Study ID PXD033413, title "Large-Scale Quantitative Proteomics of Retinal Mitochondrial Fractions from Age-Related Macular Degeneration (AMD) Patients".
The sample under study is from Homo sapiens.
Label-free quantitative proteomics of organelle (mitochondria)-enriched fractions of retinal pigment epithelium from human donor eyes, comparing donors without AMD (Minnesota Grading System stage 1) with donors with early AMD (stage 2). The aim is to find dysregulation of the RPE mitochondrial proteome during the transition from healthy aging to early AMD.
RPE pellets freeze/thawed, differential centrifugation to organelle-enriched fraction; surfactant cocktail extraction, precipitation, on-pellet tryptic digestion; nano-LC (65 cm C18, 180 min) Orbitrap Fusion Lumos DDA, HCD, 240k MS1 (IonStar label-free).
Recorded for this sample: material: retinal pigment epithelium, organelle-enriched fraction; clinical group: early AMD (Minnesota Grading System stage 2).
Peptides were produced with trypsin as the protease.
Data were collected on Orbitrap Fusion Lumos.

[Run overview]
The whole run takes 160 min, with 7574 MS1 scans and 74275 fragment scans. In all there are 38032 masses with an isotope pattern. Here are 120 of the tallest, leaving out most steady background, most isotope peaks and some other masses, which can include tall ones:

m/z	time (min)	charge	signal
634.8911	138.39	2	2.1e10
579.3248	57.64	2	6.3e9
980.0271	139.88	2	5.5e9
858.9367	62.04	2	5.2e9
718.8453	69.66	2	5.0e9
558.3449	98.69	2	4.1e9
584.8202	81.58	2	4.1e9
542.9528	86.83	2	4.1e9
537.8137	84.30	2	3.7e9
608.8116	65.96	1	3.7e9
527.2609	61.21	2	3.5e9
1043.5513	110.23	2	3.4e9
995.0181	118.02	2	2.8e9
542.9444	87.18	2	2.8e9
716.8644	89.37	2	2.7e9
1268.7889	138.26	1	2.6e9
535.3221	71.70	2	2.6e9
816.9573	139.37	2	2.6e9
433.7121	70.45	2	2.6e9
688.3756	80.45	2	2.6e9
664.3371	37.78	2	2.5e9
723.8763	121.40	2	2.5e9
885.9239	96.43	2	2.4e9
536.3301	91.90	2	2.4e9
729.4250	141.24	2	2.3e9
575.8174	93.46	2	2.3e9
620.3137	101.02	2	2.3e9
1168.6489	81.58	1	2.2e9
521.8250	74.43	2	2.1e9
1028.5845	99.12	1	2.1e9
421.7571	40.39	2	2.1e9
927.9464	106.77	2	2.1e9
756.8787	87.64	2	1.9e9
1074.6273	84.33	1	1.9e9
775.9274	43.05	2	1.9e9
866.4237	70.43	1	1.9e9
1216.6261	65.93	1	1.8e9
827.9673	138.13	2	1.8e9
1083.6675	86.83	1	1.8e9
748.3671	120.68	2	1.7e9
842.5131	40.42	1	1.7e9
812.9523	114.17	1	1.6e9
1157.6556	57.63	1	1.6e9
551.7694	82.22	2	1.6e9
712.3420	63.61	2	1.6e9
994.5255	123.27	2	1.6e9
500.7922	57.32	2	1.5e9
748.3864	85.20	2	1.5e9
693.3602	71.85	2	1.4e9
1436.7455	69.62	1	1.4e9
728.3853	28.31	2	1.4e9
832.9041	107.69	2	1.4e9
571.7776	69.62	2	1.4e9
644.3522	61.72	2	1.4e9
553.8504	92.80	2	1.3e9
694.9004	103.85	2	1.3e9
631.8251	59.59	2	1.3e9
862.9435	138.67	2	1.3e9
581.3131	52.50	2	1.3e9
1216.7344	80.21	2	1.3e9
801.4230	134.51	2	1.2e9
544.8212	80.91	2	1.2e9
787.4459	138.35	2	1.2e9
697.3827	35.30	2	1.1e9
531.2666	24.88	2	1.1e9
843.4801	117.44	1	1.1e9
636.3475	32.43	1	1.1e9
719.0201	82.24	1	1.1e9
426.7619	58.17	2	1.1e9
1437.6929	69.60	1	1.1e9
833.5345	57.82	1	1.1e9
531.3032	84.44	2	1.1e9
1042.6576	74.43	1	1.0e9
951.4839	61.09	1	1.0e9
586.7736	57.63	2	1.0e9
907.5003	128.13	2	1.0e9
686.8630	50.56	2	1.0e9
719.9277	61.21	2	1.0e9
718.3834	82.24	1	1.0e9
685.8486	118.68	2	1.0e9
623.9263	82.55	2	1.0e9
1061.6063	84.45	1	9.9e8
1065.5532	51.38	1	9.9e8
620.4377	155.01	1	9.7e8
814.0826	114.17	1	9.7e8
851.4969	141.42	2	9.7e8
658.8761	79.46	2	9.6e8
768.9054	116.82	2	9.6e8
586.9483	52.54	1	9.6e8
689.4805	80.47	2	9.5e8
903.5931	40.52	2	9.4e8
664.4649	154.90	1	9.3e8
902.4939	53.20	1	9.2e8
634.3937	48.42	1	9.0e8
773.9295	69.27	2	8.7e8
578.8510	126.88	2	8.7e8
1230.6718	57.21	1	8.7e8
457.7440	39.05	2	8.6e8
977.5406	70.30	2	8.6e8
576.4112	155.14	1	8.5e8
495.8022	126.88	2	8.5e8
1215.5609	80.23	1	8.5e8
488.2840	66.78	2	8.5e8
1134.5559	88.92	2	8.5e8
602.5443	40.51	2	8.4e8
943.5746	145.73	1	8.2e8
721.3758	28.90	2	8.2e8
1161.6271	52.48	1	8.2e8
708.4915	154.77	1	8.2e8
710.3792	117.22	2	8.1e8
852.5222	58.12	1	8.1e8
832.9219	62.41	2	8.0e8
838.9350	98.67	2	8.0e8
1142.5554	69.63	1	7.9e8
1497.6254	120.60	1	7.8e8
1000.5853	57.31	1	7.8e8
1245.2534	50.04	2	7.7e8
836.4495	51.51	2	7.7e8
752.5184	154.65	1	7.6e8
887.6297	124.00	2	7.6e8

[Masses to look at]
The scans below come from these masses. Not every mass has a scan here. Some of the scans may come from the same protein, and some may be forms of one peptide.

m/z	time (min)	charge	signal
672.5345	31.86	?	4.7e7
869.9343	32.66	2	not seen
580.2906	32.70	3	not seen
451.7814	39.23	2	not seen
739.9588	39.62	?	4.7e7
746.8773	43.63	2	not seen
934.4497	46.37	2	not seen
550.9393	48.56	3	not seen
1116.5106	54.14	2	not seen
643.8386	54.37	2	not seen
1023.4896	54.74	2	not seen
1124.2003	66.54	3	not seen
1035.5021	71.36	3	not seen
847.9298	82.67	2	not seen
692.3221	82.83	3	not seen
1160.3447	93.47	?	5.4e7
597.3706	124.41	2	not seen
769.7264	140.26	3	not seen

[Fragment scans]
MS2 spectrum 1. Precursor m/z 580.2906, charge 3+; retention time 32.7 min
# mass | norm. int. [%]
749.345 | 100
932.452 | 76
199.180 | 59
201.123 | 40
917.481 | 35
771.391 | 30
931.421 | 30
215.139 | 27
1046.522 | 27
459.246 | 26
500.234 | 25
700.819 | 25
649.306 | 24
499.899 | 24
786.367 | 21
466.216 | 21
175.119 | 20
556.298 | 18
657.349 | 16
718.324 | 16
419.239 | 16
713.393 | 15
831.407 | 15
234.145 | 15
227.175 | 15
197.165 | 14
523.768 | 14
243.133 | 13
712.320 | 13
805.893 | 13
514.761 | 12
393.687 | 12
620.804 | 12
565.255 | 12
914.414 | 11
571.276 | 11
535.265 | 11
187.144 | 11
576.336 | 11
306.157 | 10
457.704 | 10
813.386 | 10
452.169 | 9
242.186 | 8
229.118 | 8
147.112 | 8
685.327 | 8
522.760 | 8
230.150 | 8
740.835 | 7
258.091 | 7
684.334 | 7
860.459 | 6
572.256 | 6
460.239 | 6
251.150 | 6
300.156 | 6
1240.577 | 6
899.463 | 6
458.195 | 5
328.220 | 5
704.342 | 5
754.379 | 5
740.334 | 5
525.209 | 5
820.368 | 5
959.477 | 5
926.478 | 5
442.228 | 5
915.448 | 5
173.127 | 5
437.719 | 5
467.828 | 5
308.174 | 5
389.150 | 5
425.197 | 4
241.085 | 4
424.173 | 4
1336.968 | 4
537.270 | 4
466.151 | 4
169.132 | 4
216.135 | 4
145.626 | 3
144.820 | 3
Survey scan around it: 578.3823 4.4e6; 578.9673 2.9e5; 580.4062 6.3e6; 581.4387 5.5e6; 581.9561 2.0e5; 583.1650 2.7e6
Fragment annotation:
175.119	y1
242.186	b2
308.174	GHL internal
393.687	y6(2+)
452.169	PC(cam)GH internal
499.899	y12(3+)
500.234	y12(3+) 13C
514.761	y8-H2O(2+)
523.768	y8(2+)
535.265	y4
537.270	b9-NH3(2+)
565.255	PC(cam)GHL internal
620.804	y10(2+)
649.306	y5
700.819	y11(2+)
712.320	PC(cam)GHLF internal
740.334	y12-H2O(2+)
740.835	y12-NH3(2+)
749.345	y12(2+)
786.367	y6
805.893	y13(2+)
1046.522	y8
ID: KLPC(cam)GHLFHNSC(cam)LR
Confidence: high
Lower-ranked matches: none found
Protein: E3 ubiquitin-protein ligase AMFR (AMFR, Q9UKV5)

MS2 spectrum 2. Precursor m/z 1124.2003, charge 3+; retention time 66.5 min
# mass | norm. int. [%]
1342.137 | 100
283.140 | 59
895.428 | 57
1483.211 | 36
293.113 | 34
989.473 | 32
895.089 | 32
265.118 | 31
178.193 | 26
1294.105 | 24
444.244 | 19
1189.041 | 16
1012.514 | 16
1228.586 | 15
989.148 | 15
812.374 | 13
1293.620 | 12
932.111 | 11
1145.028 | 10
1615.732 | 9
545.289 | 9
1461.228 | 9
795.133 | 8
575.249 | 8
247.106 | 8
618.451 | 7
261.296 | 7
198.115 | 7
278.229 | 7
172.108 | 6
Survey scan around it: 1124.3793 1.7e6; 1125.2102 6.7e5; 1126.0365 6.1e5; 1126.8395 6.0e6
Fragment annotation:
265.118	a2
283.140	PGQ internal
293.113	b2
444.244	y4
545.289	y5
1012.514	y10
1145.028	y22(2+)
1228.586	y12
1293.620	y25(2+)
1342.137	y26(2+)
1483.211	y29(2+)
ID: EYIPGQPPLSQSSDSSPTRN(deam)SEPAGLETPEAK
Confidence: medium
Lower-ranked matches: EYIPGQPPLSQ(deam)SSDSSPTRNSEPAGLETPEAK [very low]
Positional isomers that this scan does not fully resolve.
Protein: Bifunctional glutamate/proline--tRNA ligase (EPRS1, P07814)

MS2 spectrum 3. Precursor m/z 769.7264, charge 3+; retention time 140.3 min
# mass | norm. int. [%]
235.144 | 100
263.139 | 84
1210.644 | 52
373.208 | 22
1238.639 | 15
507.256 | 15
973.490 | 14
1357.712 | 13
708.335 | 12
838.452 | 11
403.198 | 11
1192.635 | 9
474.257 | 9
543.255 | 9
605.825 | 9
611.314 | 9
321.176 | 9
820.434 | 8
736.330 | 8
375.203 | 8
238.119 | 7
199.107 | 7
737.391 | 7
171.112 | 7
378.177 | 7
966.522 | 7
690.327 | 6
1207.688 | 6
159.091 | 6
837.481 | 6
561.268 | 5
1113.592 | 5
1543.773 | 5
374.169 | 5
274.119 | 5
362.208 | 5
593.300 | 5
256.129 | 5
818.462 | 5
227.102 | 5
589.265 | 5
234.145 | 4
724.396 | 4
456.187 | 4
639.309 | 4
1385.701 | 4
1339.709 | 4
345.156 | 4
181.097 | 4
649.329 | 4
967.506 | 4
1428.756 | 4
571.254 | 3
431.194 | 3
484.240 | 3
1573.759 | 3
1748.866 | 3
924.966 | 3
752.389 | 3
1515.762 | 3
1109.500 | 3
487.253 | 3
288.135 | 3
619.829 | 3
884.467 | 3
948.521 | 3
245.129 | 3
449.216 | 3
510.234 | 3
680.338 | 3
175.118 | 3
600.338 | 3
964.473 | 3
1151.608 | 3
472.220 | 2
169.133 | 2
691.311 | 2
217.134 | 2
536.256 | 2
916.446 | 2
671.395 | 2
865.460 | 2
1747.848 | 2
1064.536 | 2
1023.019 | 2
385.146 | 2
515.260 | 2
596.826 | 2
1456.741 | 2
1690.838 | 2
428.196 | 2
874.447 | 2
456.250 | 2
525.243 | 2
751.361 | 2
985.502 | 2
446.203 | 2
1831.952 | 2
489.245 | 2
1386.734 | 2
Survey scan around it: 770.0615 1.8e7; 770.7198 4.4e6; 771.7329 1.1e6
Fragment annotation: none made
ID: no confident match

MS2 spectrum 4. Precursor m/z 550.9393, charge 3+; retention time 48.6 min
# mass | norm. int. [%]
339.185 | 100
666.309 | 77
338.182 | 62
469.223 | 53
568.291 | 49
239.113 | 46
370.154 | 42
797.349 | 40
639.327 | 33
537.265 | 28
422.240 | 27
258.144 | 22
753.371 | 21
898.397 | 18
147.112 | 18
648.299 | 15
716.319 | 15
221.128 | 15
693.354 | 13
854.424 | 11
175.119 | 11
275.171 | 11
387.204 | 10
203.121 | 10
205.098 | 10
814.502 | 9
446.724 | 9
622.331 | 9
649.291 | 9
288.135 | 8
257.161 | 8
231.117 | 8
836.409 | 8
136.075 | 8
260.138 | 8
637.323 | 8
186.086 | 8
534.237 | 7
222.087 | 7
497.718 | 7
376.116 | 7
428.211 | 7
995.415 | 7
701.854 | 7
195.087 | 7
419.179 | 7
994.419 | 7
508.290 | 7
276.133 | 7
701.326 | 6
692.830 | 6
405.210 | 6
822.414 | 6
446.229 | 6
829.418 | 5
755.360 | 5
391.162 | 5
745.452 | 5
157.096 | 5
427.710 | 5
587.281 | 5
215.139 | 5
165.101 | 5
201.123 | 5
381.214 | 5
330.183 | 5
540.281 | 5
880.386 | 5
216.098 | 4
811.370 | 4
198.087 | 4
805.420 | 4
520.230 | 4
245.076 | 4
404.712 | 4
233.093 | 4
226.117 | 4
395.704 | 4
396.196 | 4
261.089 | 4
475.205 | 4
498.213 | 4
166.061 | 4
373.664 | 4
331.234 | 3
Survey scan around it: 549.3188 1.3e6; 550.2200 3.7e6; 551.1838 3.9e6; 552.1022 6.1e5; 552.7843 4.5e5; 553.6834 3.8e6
Fragment annotation:
175.119	y1
338.182	y6-H2O(2+)
387.204	b3
508.290	y4
568.291	y10(2+)
587.281	b5
622.331	y5
716.319	b6
822.414	y7
829.418	b7
ID: TREEAELEANSVFR
Confidence: high
Lower-ranked matches: none found
Protein: UMP-CMP kinase 2, mitochondrial (CMPK2, Q5EBM0)
Another precursor seems to contribute: THMVVANTMEDFQK (3+, m/z 550.92): y1 147.112, b2 239.113, y2 275.171, b3 370.154, y3 422.240, b4 469.223, y4 537.265, b6 639.327, y5 666.309, b7 753.371, y6 797.349, b8 854.424, y7 898.397

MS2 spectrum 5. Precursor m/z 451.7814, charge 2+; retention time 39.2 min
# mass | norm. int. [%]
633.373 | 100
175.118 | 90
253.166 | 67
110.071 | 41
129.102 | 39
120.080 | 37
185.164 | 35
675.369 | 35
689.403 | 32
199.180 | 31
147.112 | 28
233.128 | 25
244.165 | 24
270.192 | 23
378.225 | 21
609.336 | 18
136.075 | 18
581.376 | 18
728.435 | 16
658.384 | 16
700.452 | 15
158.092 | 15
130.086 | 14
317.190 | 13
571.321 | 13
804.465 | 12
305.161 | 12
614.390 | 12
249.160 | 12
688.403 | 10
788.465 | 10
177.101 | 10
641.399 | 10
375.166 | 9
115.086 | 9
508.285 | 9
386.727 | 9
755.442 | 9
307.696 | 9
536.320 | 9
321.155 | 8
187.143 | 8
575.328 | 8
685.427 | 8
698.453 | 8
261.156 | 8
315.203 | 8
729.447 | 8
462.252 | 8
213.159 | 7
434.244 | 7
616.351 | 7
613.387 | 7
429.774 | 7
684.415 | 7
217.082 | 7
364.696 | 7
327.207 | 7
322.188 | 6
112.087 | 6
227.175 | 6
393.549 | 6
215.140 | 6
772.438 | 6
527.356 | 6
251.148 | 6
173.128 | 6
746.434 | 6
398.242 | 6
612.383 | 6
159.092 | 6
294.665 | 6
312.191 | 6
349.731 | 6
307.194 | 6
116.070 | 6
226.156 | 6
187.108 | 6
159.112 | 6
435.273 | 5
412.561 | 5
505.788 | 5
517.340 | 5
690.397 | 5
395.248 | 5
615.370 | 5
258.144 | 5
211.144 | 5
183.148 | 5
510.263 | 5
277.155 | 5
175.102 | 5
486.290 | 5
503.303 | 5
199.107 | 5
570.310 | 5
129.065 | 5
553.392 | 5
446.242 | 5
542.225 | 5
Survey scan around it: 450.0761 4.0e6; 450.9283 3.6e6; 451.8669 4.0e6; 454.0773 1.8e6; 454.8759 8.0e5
Fragment annotation:
112.087	imm. R-NH3
120.080	imm. F
158.092	y1-NH3
175.118	y1
253.166	b2-NH3
270.192	b2
305.161	y2-NH3
312.191	PTL internal
317.190	y5(2+)
322.188	y2
386.727	y6-NH3(2+)
435.273	y3
536.320	y4
581.376	b5
615.370	y5-H2O
616.351	y5-NH3
633.373	y5
772.438	y6-NH3
ID: LRPTLFR
Confidence: high
Lower-ranked matches: none found
Protein: ADP-ribosylation factor-binding protein GGA2 (GGA2, Q9UJY4)

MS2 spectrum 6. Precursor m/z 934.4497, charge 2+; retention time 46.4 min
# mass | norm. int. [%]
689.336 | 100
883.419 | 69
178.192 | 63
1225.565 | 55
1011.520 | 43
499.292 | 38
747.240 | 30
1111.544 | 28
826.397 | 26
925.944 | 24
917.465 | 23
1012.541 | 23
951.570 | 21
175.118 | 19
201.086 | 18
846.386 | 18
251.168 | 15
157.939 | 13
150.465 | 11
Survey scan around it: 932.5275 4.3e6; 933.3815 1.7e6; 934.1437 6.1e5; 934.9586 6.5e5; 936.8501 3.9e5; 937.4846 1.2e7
Fragment annotation:
175.118	y1
201.086	b2
689.336	y6
826.397	y7
883.419	y8
925.944	p-NH3(2+)
1225.565	y11
ID: EALDTIDVQGHPQTGMR
Confidence: fairly high
Lower-ranked matches: none found
Protein: Transforming acidic coiled-coil-containing protein 2 (TACC2, O95359)

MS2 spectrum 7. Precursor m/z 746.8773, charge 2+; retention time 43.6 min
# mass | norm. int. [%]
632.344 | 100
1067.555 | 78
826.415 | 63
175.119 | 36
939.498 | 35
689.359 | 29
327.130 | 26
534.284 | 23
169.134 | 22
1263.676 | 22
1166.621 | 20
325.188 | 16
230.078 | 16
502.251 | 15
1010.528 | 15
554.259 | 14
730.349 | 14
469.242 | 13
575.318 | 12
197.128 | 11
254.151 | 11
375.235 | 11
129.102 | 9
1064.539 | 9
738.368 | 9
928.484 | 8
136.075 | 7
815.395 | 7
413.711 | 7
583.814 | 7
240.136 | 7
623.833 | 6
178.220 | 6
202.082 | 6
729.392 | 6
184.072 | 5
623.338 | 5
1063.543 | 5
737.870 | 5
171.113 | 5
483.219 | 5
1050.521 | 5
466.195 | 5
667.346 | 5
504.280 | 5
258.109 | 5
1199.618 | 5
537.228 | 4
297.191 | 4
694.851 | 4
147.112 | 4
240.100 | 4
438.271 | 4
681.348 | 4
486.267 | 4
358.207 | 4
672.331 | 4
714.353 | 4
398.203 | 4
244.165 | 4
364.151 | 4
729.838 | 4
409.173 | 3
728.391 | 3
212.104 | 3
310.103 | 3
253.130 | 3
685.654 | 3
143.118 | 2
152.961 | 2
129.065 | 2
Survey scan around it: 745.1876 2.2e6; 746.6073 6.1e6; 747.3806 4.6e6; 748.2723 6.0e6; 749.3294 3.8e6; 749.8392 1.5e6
Fragment annotation:
129.065	GA internal
169.134	PV-CO internal
175.119	y1
197.128	PV internal
202.082	a2
230.078	b2
254.151	PVG internal
310.103	b3-NH3
325.188	PVGA internal
327.130	b3
358.207	y3-NH3
375.235	y3
409.173	b4-NH3
413.711	y7(2+)
438.271	PVGAI internal
466.195	b5-NH3
483.219	b5
486.267	y4-H2O
504.280	y4
534.284	y10(2+)
537.228	b6-NH3
554.259	b6
575.318	y5
583.814	y11(2+)
623.338	y12-H2O(2+)
623.833	y12-NH3(2+)
632.344	y12(2+)
667.346	b7
672.331	y6-NH3
681.348	y13-NH3(2+)
689.359	y6
737.870	p-H2O(2+)
738.368	p-NH3(2+)
826.415	y7
939.498	y8
1010.528	y9
1050.521	y10-NH3
1067.555	y10
1166.621	y11
1263.676	y12
ID: NDPVGAIHNAESLR
Confidence: high
Lower-ranked matches: none found
Protein: Mitochondrial chaperone BCS1 (BCS1L, Q9Y276)

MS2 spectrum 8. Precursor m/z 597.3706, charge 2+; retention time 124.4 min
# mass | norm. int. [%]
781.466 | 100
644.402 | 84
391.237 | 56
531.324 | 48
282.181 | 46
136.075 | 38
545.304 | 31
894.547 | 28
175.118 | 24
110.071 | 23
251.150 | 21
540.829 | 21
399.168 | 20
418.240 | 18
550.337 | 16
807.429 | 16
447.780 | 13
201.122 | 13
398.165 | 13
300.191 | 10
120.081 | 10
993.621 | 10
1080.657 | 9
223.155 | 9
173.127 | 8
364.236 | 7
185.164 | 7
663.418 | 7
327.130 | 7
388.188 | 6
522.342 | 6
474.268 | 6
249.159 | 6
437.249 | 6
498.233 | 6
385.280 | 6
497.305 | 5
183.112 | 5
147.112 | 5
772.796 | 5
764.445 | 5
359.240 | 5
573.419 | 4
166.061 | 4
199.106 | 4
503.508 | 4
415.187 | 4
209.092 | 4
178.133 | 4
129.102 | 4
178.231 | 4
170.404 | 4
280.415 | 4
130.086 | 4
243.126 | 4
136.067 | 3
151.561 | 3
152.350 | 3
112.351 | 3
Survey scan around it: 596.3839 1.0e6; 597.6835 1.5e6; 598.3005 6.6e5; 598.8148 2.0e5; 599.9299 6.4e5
Fragment annotation:
110.071	imm. H
173.127	a2
175.118	y1
183.112	b2-H2O
201.122	b2
223.155	IH-CO internal
251.150	IH internal
282.181	b3-H2O
300.191	b3
364.236	IHL internal
391.237	y7(2+)
418.240	y4
437.249	SVIH internal
447.780	y8(2+)
522.342	a5
531.324	y5
540.829	y10(2+)
550.337	b5
644.402	y6
663.418	b6
764.445	y7-NH3
781.466	y7
894.547	y8
993.621	y9
1080.657	y10
ID: ISVIHLITAAR
Confidence: high
Lower-ranked matches: none found
Protein: CDP-diacylglycerol--inositol 3-phosphatidyltransferase (CDIPT, O14735)

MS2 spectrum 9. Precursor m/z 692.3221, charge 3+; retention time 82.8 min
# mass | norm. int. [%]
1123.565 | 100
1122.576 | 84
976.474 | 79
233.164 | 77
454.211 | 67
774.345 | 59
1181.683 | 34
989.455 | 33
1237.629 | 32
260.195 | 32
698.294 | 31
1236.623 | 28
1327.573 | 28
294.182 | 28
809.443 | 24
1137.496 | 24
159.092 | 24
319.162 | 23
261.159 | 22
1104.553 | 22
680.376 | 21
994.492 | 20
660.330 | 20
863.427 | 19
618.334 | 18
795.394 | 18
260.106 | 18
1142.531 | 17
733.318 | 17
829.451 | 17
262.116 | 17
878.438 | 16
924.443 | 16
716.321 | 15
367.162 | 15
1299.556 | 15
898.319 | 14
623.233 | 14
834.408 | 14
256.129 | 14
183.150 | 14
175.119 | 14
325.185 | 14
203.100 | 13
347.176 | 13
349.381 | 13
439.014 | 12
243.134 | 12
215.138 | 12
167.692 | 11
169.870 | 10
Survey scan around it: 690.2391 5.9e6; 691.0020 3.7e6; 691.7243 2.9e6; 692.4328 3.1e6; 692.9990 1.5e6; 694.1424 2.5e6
Fragment annotation:
256.129	b3
294.182	y2
367.162	b4-H2O
454.211	y3
680.376	y5
698.294	b12(2+)
795.394	y6
924.443	y7
989.455	y16(2+)
1327.573	y10
ID: PGTELLHC(cam)ENEDLIC(cam)FK
Confidence: high
Lower-ranked matches: none found
Protein: Adenosine 5'-monophosphoramidase HINT3 (HINT3, Q9NQE9)

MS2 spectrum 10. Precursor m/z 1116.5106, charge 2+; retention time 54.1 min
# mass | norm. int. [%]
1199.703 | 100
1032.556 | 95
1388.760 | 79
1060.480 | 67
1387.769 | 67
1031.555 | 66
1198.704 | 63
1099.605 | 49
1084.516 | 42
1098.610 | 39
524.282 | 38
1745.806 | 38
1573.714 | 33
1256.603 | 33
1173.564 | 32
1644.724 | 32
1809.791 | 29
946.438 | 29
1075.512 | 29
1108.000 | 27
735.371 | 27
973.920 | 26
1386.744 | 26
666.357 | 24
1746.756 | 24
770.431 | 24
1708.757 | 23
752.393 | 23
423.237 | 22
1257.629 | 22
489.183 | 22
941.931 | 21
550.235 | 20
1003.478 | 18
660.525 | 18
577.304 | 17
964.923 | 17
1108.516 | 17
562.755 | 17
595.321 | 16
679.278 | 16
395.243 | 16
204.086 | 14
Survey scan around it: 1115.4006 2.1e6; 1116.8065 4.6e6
Fragment annotation:
395.243	a4
423.237	b4
524.282	b5
550.235	y4
577.304	b6-H2O
595.321	b6
666.357	b7
679.278	y5
941.931	y18-CH4SO(2+)
946.438	y8
964.923	y18-H2O(2+)
973.920	y18(2+)
1003.478	y9
1060.480	y10
1084.516	p-CH4SO(2+)
1108.000	p-NH3(2+)
1173.564	y11
1256.603	y12-CH4SO
1573.714	y15-CH4SO
1708.757	y16
1809.791	y17
ID: TAIHTAAMDM(ox)LGGPGIESQC(cam)R
Confidence: low
Lower-ranked matches: TAIHTAAM(ox)DMLGGPGIESQC(cam)R [low]
Positional isomers that this scan does not fully resolve.
Protein: Hydroxysteroid dehydrogenase-like protein 2 (HSDL2, Q6YN16)

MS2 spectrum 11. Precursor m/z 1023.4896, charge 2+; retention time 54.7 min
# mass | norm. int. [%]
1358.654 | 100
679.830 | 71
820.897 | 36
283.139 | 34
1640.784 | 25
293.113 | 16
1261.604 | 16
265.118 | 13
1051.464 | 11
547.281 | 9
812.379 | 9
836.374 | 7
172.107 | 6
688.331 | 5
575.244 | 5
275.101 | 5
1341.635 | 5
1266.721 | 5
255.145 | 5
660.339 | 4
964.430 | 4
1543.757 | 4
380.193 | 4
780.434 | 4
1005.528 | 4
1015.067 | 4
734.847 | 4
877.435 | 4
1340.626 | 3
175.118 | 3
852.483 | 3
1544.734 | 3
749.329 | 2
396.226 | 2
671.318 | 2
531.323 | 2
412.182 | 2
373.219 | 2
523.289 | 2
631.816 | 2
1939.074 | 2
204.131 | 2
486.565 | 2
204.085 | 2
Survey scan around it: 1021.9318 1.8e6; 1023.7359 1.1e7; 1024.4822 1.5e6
Fragment annotation:
175.118	y1
265.118	a2
275.101	b2-H2O
283.139	PGQ internal
293.113	b2
373.219	y3
380.193	PGQP internal
396.226	IPGQ internal
523.289	PPLSQ internal
547.281	y5
660.339	a6
671.318	y13-NH3(2+)
679.830	y13(2+)
688.331	b6
734.847	y14-H2O(2+)
812.379	y16-NH3(2+)
820.897	y16(2+)
836.374	y8
877.435	y17(2+)
964.430	y9
1051.464	y10
1261.604	y12
1341.635	y13-NH3
1358.654	y13
1640.784	y16
ID: EYIPGQPPLSQSSDSSPTR
Confidence: high
Lower-ranked matches: none found
Protein: Bifunctional glutamate/proline--tRNA ligase (EPRS1, P07814)

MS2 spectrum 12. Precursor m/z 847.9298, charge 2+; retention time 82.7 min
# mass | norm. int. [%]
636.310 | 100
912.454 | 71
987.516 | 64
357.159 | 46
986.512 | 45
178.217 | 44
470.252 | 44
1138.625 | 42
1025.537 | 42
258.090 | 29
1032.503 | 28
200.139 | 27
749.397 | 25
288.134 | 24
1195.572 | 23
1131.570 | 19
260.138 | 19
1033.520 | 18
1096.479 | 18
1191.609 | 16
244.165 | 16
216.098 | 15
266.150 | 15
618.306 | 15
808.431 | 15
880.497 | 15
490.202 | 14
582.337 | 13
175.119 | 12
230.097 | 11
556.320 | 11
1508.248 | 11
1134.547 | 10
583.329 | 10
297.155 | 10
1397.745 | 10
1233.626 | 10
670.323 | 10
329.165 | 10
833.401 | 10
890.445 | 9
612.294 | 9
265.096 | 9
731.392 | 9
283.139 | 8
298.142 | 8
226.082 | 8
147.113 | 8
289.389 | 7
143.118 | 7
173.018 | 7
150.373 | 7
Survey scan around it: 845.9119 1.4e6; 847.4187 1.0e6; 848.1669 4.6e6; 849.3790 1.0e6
Fragment annotation:
147.113	y1
298.142	b3
357.159	PC(cam)V internal
490.202	PD(-h2o)GHT internal
583.329	PC(cam)VLI internal
618.306	y6-H2O
636.310	y6
670.323	b6
731.392	y7-H2O
749.397	y7
912.454	y8
1025.537	y9
1138.625	y10
1397.745	y12
ID: EAPC(cam)VLIYIPD(-h2o)GHTK
Confidence: low
Lower-ranked matches: EAPC(cam)VLIYIPDGHT(-h2o)K [very low]
Positional isomers that this scan does not fully resolve.
Protein: Bifunctional glutamate/proline--tRNA ligase (EPRS1, P07814)

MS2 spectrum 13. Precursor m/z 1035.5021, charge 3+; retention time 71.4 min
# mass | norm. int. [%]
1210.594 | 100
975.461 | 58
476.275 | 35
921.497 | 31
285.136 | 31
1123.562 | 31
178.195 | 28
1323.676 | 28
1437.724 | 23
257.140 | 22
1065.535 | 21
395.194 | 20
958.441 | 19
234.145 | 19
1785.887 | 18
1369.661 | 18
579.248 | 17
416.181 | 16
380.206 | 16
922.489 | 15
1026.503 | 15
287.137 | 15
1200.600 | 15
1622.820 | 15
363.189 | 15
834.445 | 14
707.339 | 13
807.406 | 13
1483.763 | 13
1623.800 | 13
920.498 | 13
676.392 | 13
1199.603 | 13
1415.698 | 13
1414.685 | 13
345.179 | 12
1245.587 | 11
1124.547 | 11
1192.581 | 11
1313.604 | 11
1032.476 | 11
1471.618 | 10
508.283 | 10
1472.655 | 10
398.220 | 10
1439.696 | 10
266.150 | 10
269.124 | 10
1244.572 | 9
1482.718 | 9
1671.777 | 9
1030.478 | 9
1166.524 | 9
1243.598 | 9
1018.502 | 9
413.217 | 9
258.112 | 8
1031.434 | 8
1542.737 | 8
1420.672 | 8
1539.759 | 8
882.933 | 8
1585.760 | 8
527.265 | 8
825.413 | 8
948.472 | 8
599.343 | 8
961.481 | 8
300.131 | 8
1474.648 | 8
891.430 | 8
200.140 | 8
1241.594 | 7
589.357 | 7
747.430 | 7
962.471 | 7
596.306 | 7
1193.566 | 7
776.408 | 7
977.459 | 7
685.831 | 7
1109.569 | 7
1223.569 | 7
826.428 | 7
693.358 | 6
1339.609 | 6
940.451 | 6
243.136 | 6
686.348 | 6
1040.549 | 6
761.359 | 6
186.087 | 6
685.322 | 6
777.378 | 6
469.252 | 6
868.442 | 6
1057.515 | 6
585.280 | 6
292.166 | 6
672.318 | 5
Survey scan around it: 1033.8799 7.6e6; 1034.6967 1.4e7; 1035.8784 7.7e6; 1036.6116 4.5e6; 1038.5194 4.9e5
Fragment annotation:
186.087	GQ internal
234.145	y2
243.136	EI internal
258.112	QE internal
266.150	PPA internal
269.124	b3-H2O
287.137	b3
292.166	YK internal
300.131	GQN internal
345.179	y3-H2O
363.189	y3
395.194	PPAE internal
413.217	IGQN internal
416.181	b4
476.275	y4
508.283	PPAEI internal
579.248	b5
585.280	b11(2+)
589.357	y5
596.306	PAEIGQ internal
676.392	y6
685.322	b13(2+)
707.339	b6
747.430	y7
761.359	b15-H2O(2+)
825.413	b16-H2O(2+)
834.445	y8
868.442	y17(2+)
882.933	b17-NH3(2+)
891.430	b17(2+)
921.497	y9
958.441	b9-NH3
975.461	b9
1018.502	y10-H2O
1026.503	b20-NH3(2+)
1065.535	y21(2+)
1123.562	y11
1192.581	y12-H2O
1193.566	y12-NH3
1199.603	y24(2+)
1210.594	y12
1223.569	b12-NH3
1323.676	y13
1369.661	b13
1420.672	y14-NH3
1437.724	y14
1482.718	b14
1539.759	b15
1622.820	y16
ID: TGQEYKPGNPPAEIGQNISSN(deam)SSASILESK
Confidence: fairly high
Lower-ranked matches: none found
Protein: Bifunctional glutamate/proline--tRNA ligase (EPRS1, P07814)

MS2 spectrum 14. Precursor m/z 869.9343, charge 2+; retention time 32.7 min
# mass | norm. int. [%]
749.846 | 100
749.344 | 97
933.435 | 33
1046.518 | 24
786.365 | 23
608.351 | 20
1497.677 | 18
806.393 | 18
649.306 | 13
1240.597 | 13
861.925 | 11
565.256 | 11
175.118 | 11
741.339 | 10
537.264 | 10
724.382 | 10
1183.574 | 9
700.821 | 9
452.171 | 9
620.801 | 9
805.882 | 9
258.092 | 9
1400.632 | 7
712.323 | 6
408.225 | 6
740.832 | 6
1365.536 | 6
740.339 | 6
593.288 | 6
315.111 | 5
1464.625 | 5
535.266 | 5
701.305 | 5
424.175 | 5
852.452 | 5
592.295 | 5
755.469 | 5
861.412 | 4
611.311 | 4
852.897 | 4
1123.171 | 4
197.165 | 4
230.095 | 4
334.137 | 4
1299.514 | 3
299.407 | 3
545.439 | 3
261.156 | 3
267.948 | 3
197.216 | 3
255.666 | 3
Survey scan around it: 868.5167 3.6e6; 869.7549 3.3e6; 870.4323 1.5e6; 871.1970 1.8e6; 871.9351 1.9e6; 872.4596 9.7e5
Same neutral mass as scan 1, at another charge and at about the same time. Shared peaks include scan 1's y4, y5, y6, y8, y10(2+), y11(2+), y12(2+) and y13(2+).
Fragment annotation:
175.118	y1
230.095	PC(cam)-CO internal
258.092	PC(cam) internal
315.111	PC(cam)G internal
452.171	PC(cam)GH internal
535.266	y4
537.264	b9-NH3(2+)
565.256	PC(cam)GHL internal
592.295	y9(2+)
620.801	y10(2+)
649.306	y5
700.821	y11(2+)
712.323	PC(cam)GHLF internal
740.339	y12-H2O(2+)
740.832	y12-NH3(2+)
741.339	y12-NH3(2+) 13C
749.344	y12(2+)
749.846	y12(2+) 13C
786.365	y6
805.882	y13(2+)
861.412	p-NH3(2+)
933.435	y7
1046.518	y8
1183.574	y9
1240.597	y10
1400.632	y11
1497.677	y12
ID: KLPC(cam)GHLFHNSC(cam)LR
Confidence: high
Lower-ranked matches: none found
Protein: E3 ubiquitin-protein ligase AMFR (AMFR, Q9UKV5)

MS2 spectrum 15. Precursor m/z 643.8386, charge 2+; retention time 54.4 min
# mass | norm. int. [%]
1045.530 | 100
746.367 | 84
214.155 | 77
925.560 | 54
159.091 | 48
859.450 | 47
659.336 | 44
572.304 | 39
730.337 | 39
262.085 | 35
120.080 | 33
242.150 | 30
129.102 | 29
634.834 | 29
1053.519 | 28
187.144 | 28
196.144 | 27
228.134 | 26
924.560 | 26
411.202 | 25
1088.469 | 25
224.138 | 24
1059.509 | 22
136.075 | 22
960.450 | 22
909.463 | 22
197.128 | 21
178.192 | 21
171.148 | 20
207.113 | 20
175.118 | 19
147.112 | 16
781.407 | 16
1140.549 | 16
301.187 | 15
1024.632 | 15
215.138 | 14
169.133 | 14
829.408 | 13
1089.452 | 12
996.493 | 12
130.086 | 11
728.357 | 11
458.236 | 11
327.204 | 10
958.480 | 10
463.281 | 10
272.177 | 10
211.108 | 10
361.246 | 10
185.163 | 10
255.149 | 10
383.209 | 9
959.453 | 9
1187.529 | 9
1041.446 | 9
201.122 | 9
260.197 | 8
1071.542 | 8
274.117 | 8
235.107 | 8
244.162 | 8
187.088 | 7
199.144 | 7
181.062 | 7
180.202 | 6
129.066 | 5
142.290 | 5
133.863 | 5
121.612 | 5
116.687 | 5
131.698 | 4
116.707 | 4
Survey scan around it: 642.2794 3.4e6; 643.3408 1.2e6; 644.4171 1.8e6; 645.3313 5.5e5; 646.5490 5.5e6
Fragment annotation:
129.102	y1-H2O
130.086	y1-NH3
147.112	y1
159.091	imm. W
201.122	LS internal
214.155	a2
224.138	b2-H2O
242.150	b2
244.162	y2
301.187	y3
411.202	b3-NH3
572.304	y6
634.834	p-H2O(2+)
659.336	y7
728.357	y8-H2O
746.367	y8
859.450	y9
1045.530	y10
ID: QIWLSSPSSGPK
Confidence: high
Lower-ranked matches: none found
Protein: Frataxin, mitochondrial (FXN, Q16595)

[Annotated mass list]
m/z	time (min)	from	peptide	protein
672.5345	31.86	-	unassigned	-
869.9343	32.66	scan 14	KLPC(cam)GHLFHNSC(cam)LR	AMFR
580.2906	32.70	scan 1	KLPC(cam)GHLFHNSC(cam)LR	AMFR
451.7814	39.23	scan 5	LRPTLFR	GGA2
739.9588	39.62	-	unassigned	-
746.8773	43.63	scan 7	NDPVGAIHNAESLR	BCS1L
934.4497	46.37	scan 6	EALDTIDVQGHPQTGMR	TACC2
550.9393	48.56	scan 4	TREEAELEANSVFR	CMPK2
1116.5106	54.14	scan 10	TAIHTAAMDM(ox)LGGPGIESQC(cam)R (site uncertain)	HSDL2
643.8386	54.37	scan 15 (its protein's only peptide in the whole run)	QIWLSSPSSGPK	FXN (rests on one peptide)
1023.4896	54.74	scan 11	EYIPGQPPLSQSSDSSPTR	EPRS1
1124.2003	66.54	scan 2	EYIPGQPPLSQSSDSSPTRN(deam)SEPAGLETPEAK (site uncertain)	EPRS1
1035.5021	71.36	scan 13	TGQEYKPGNPPAEIGQNISSN(deam)SSASILESK	EPRS1
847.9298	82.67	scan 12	EAPC(cam)VLIYIPD(-h2o)GHTK (site uncertain)	EPRS1
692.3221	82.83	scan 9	PGTELLHC(cam)ENEDLIC(cam)FK	HINT3
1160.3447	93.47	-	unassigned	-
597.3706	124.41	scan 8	ISVIHLITAAR	CDIPT
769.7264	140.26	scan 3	unassigned	-

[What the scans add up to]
- Scans 2, 11, 12 and 13: 4 peptides of Bifunctional glutamate/proline--tRNA ligase (EPRS1, P07814). These scans cover residues 694-708, 795-824 and 871-902 of its 1512 residues.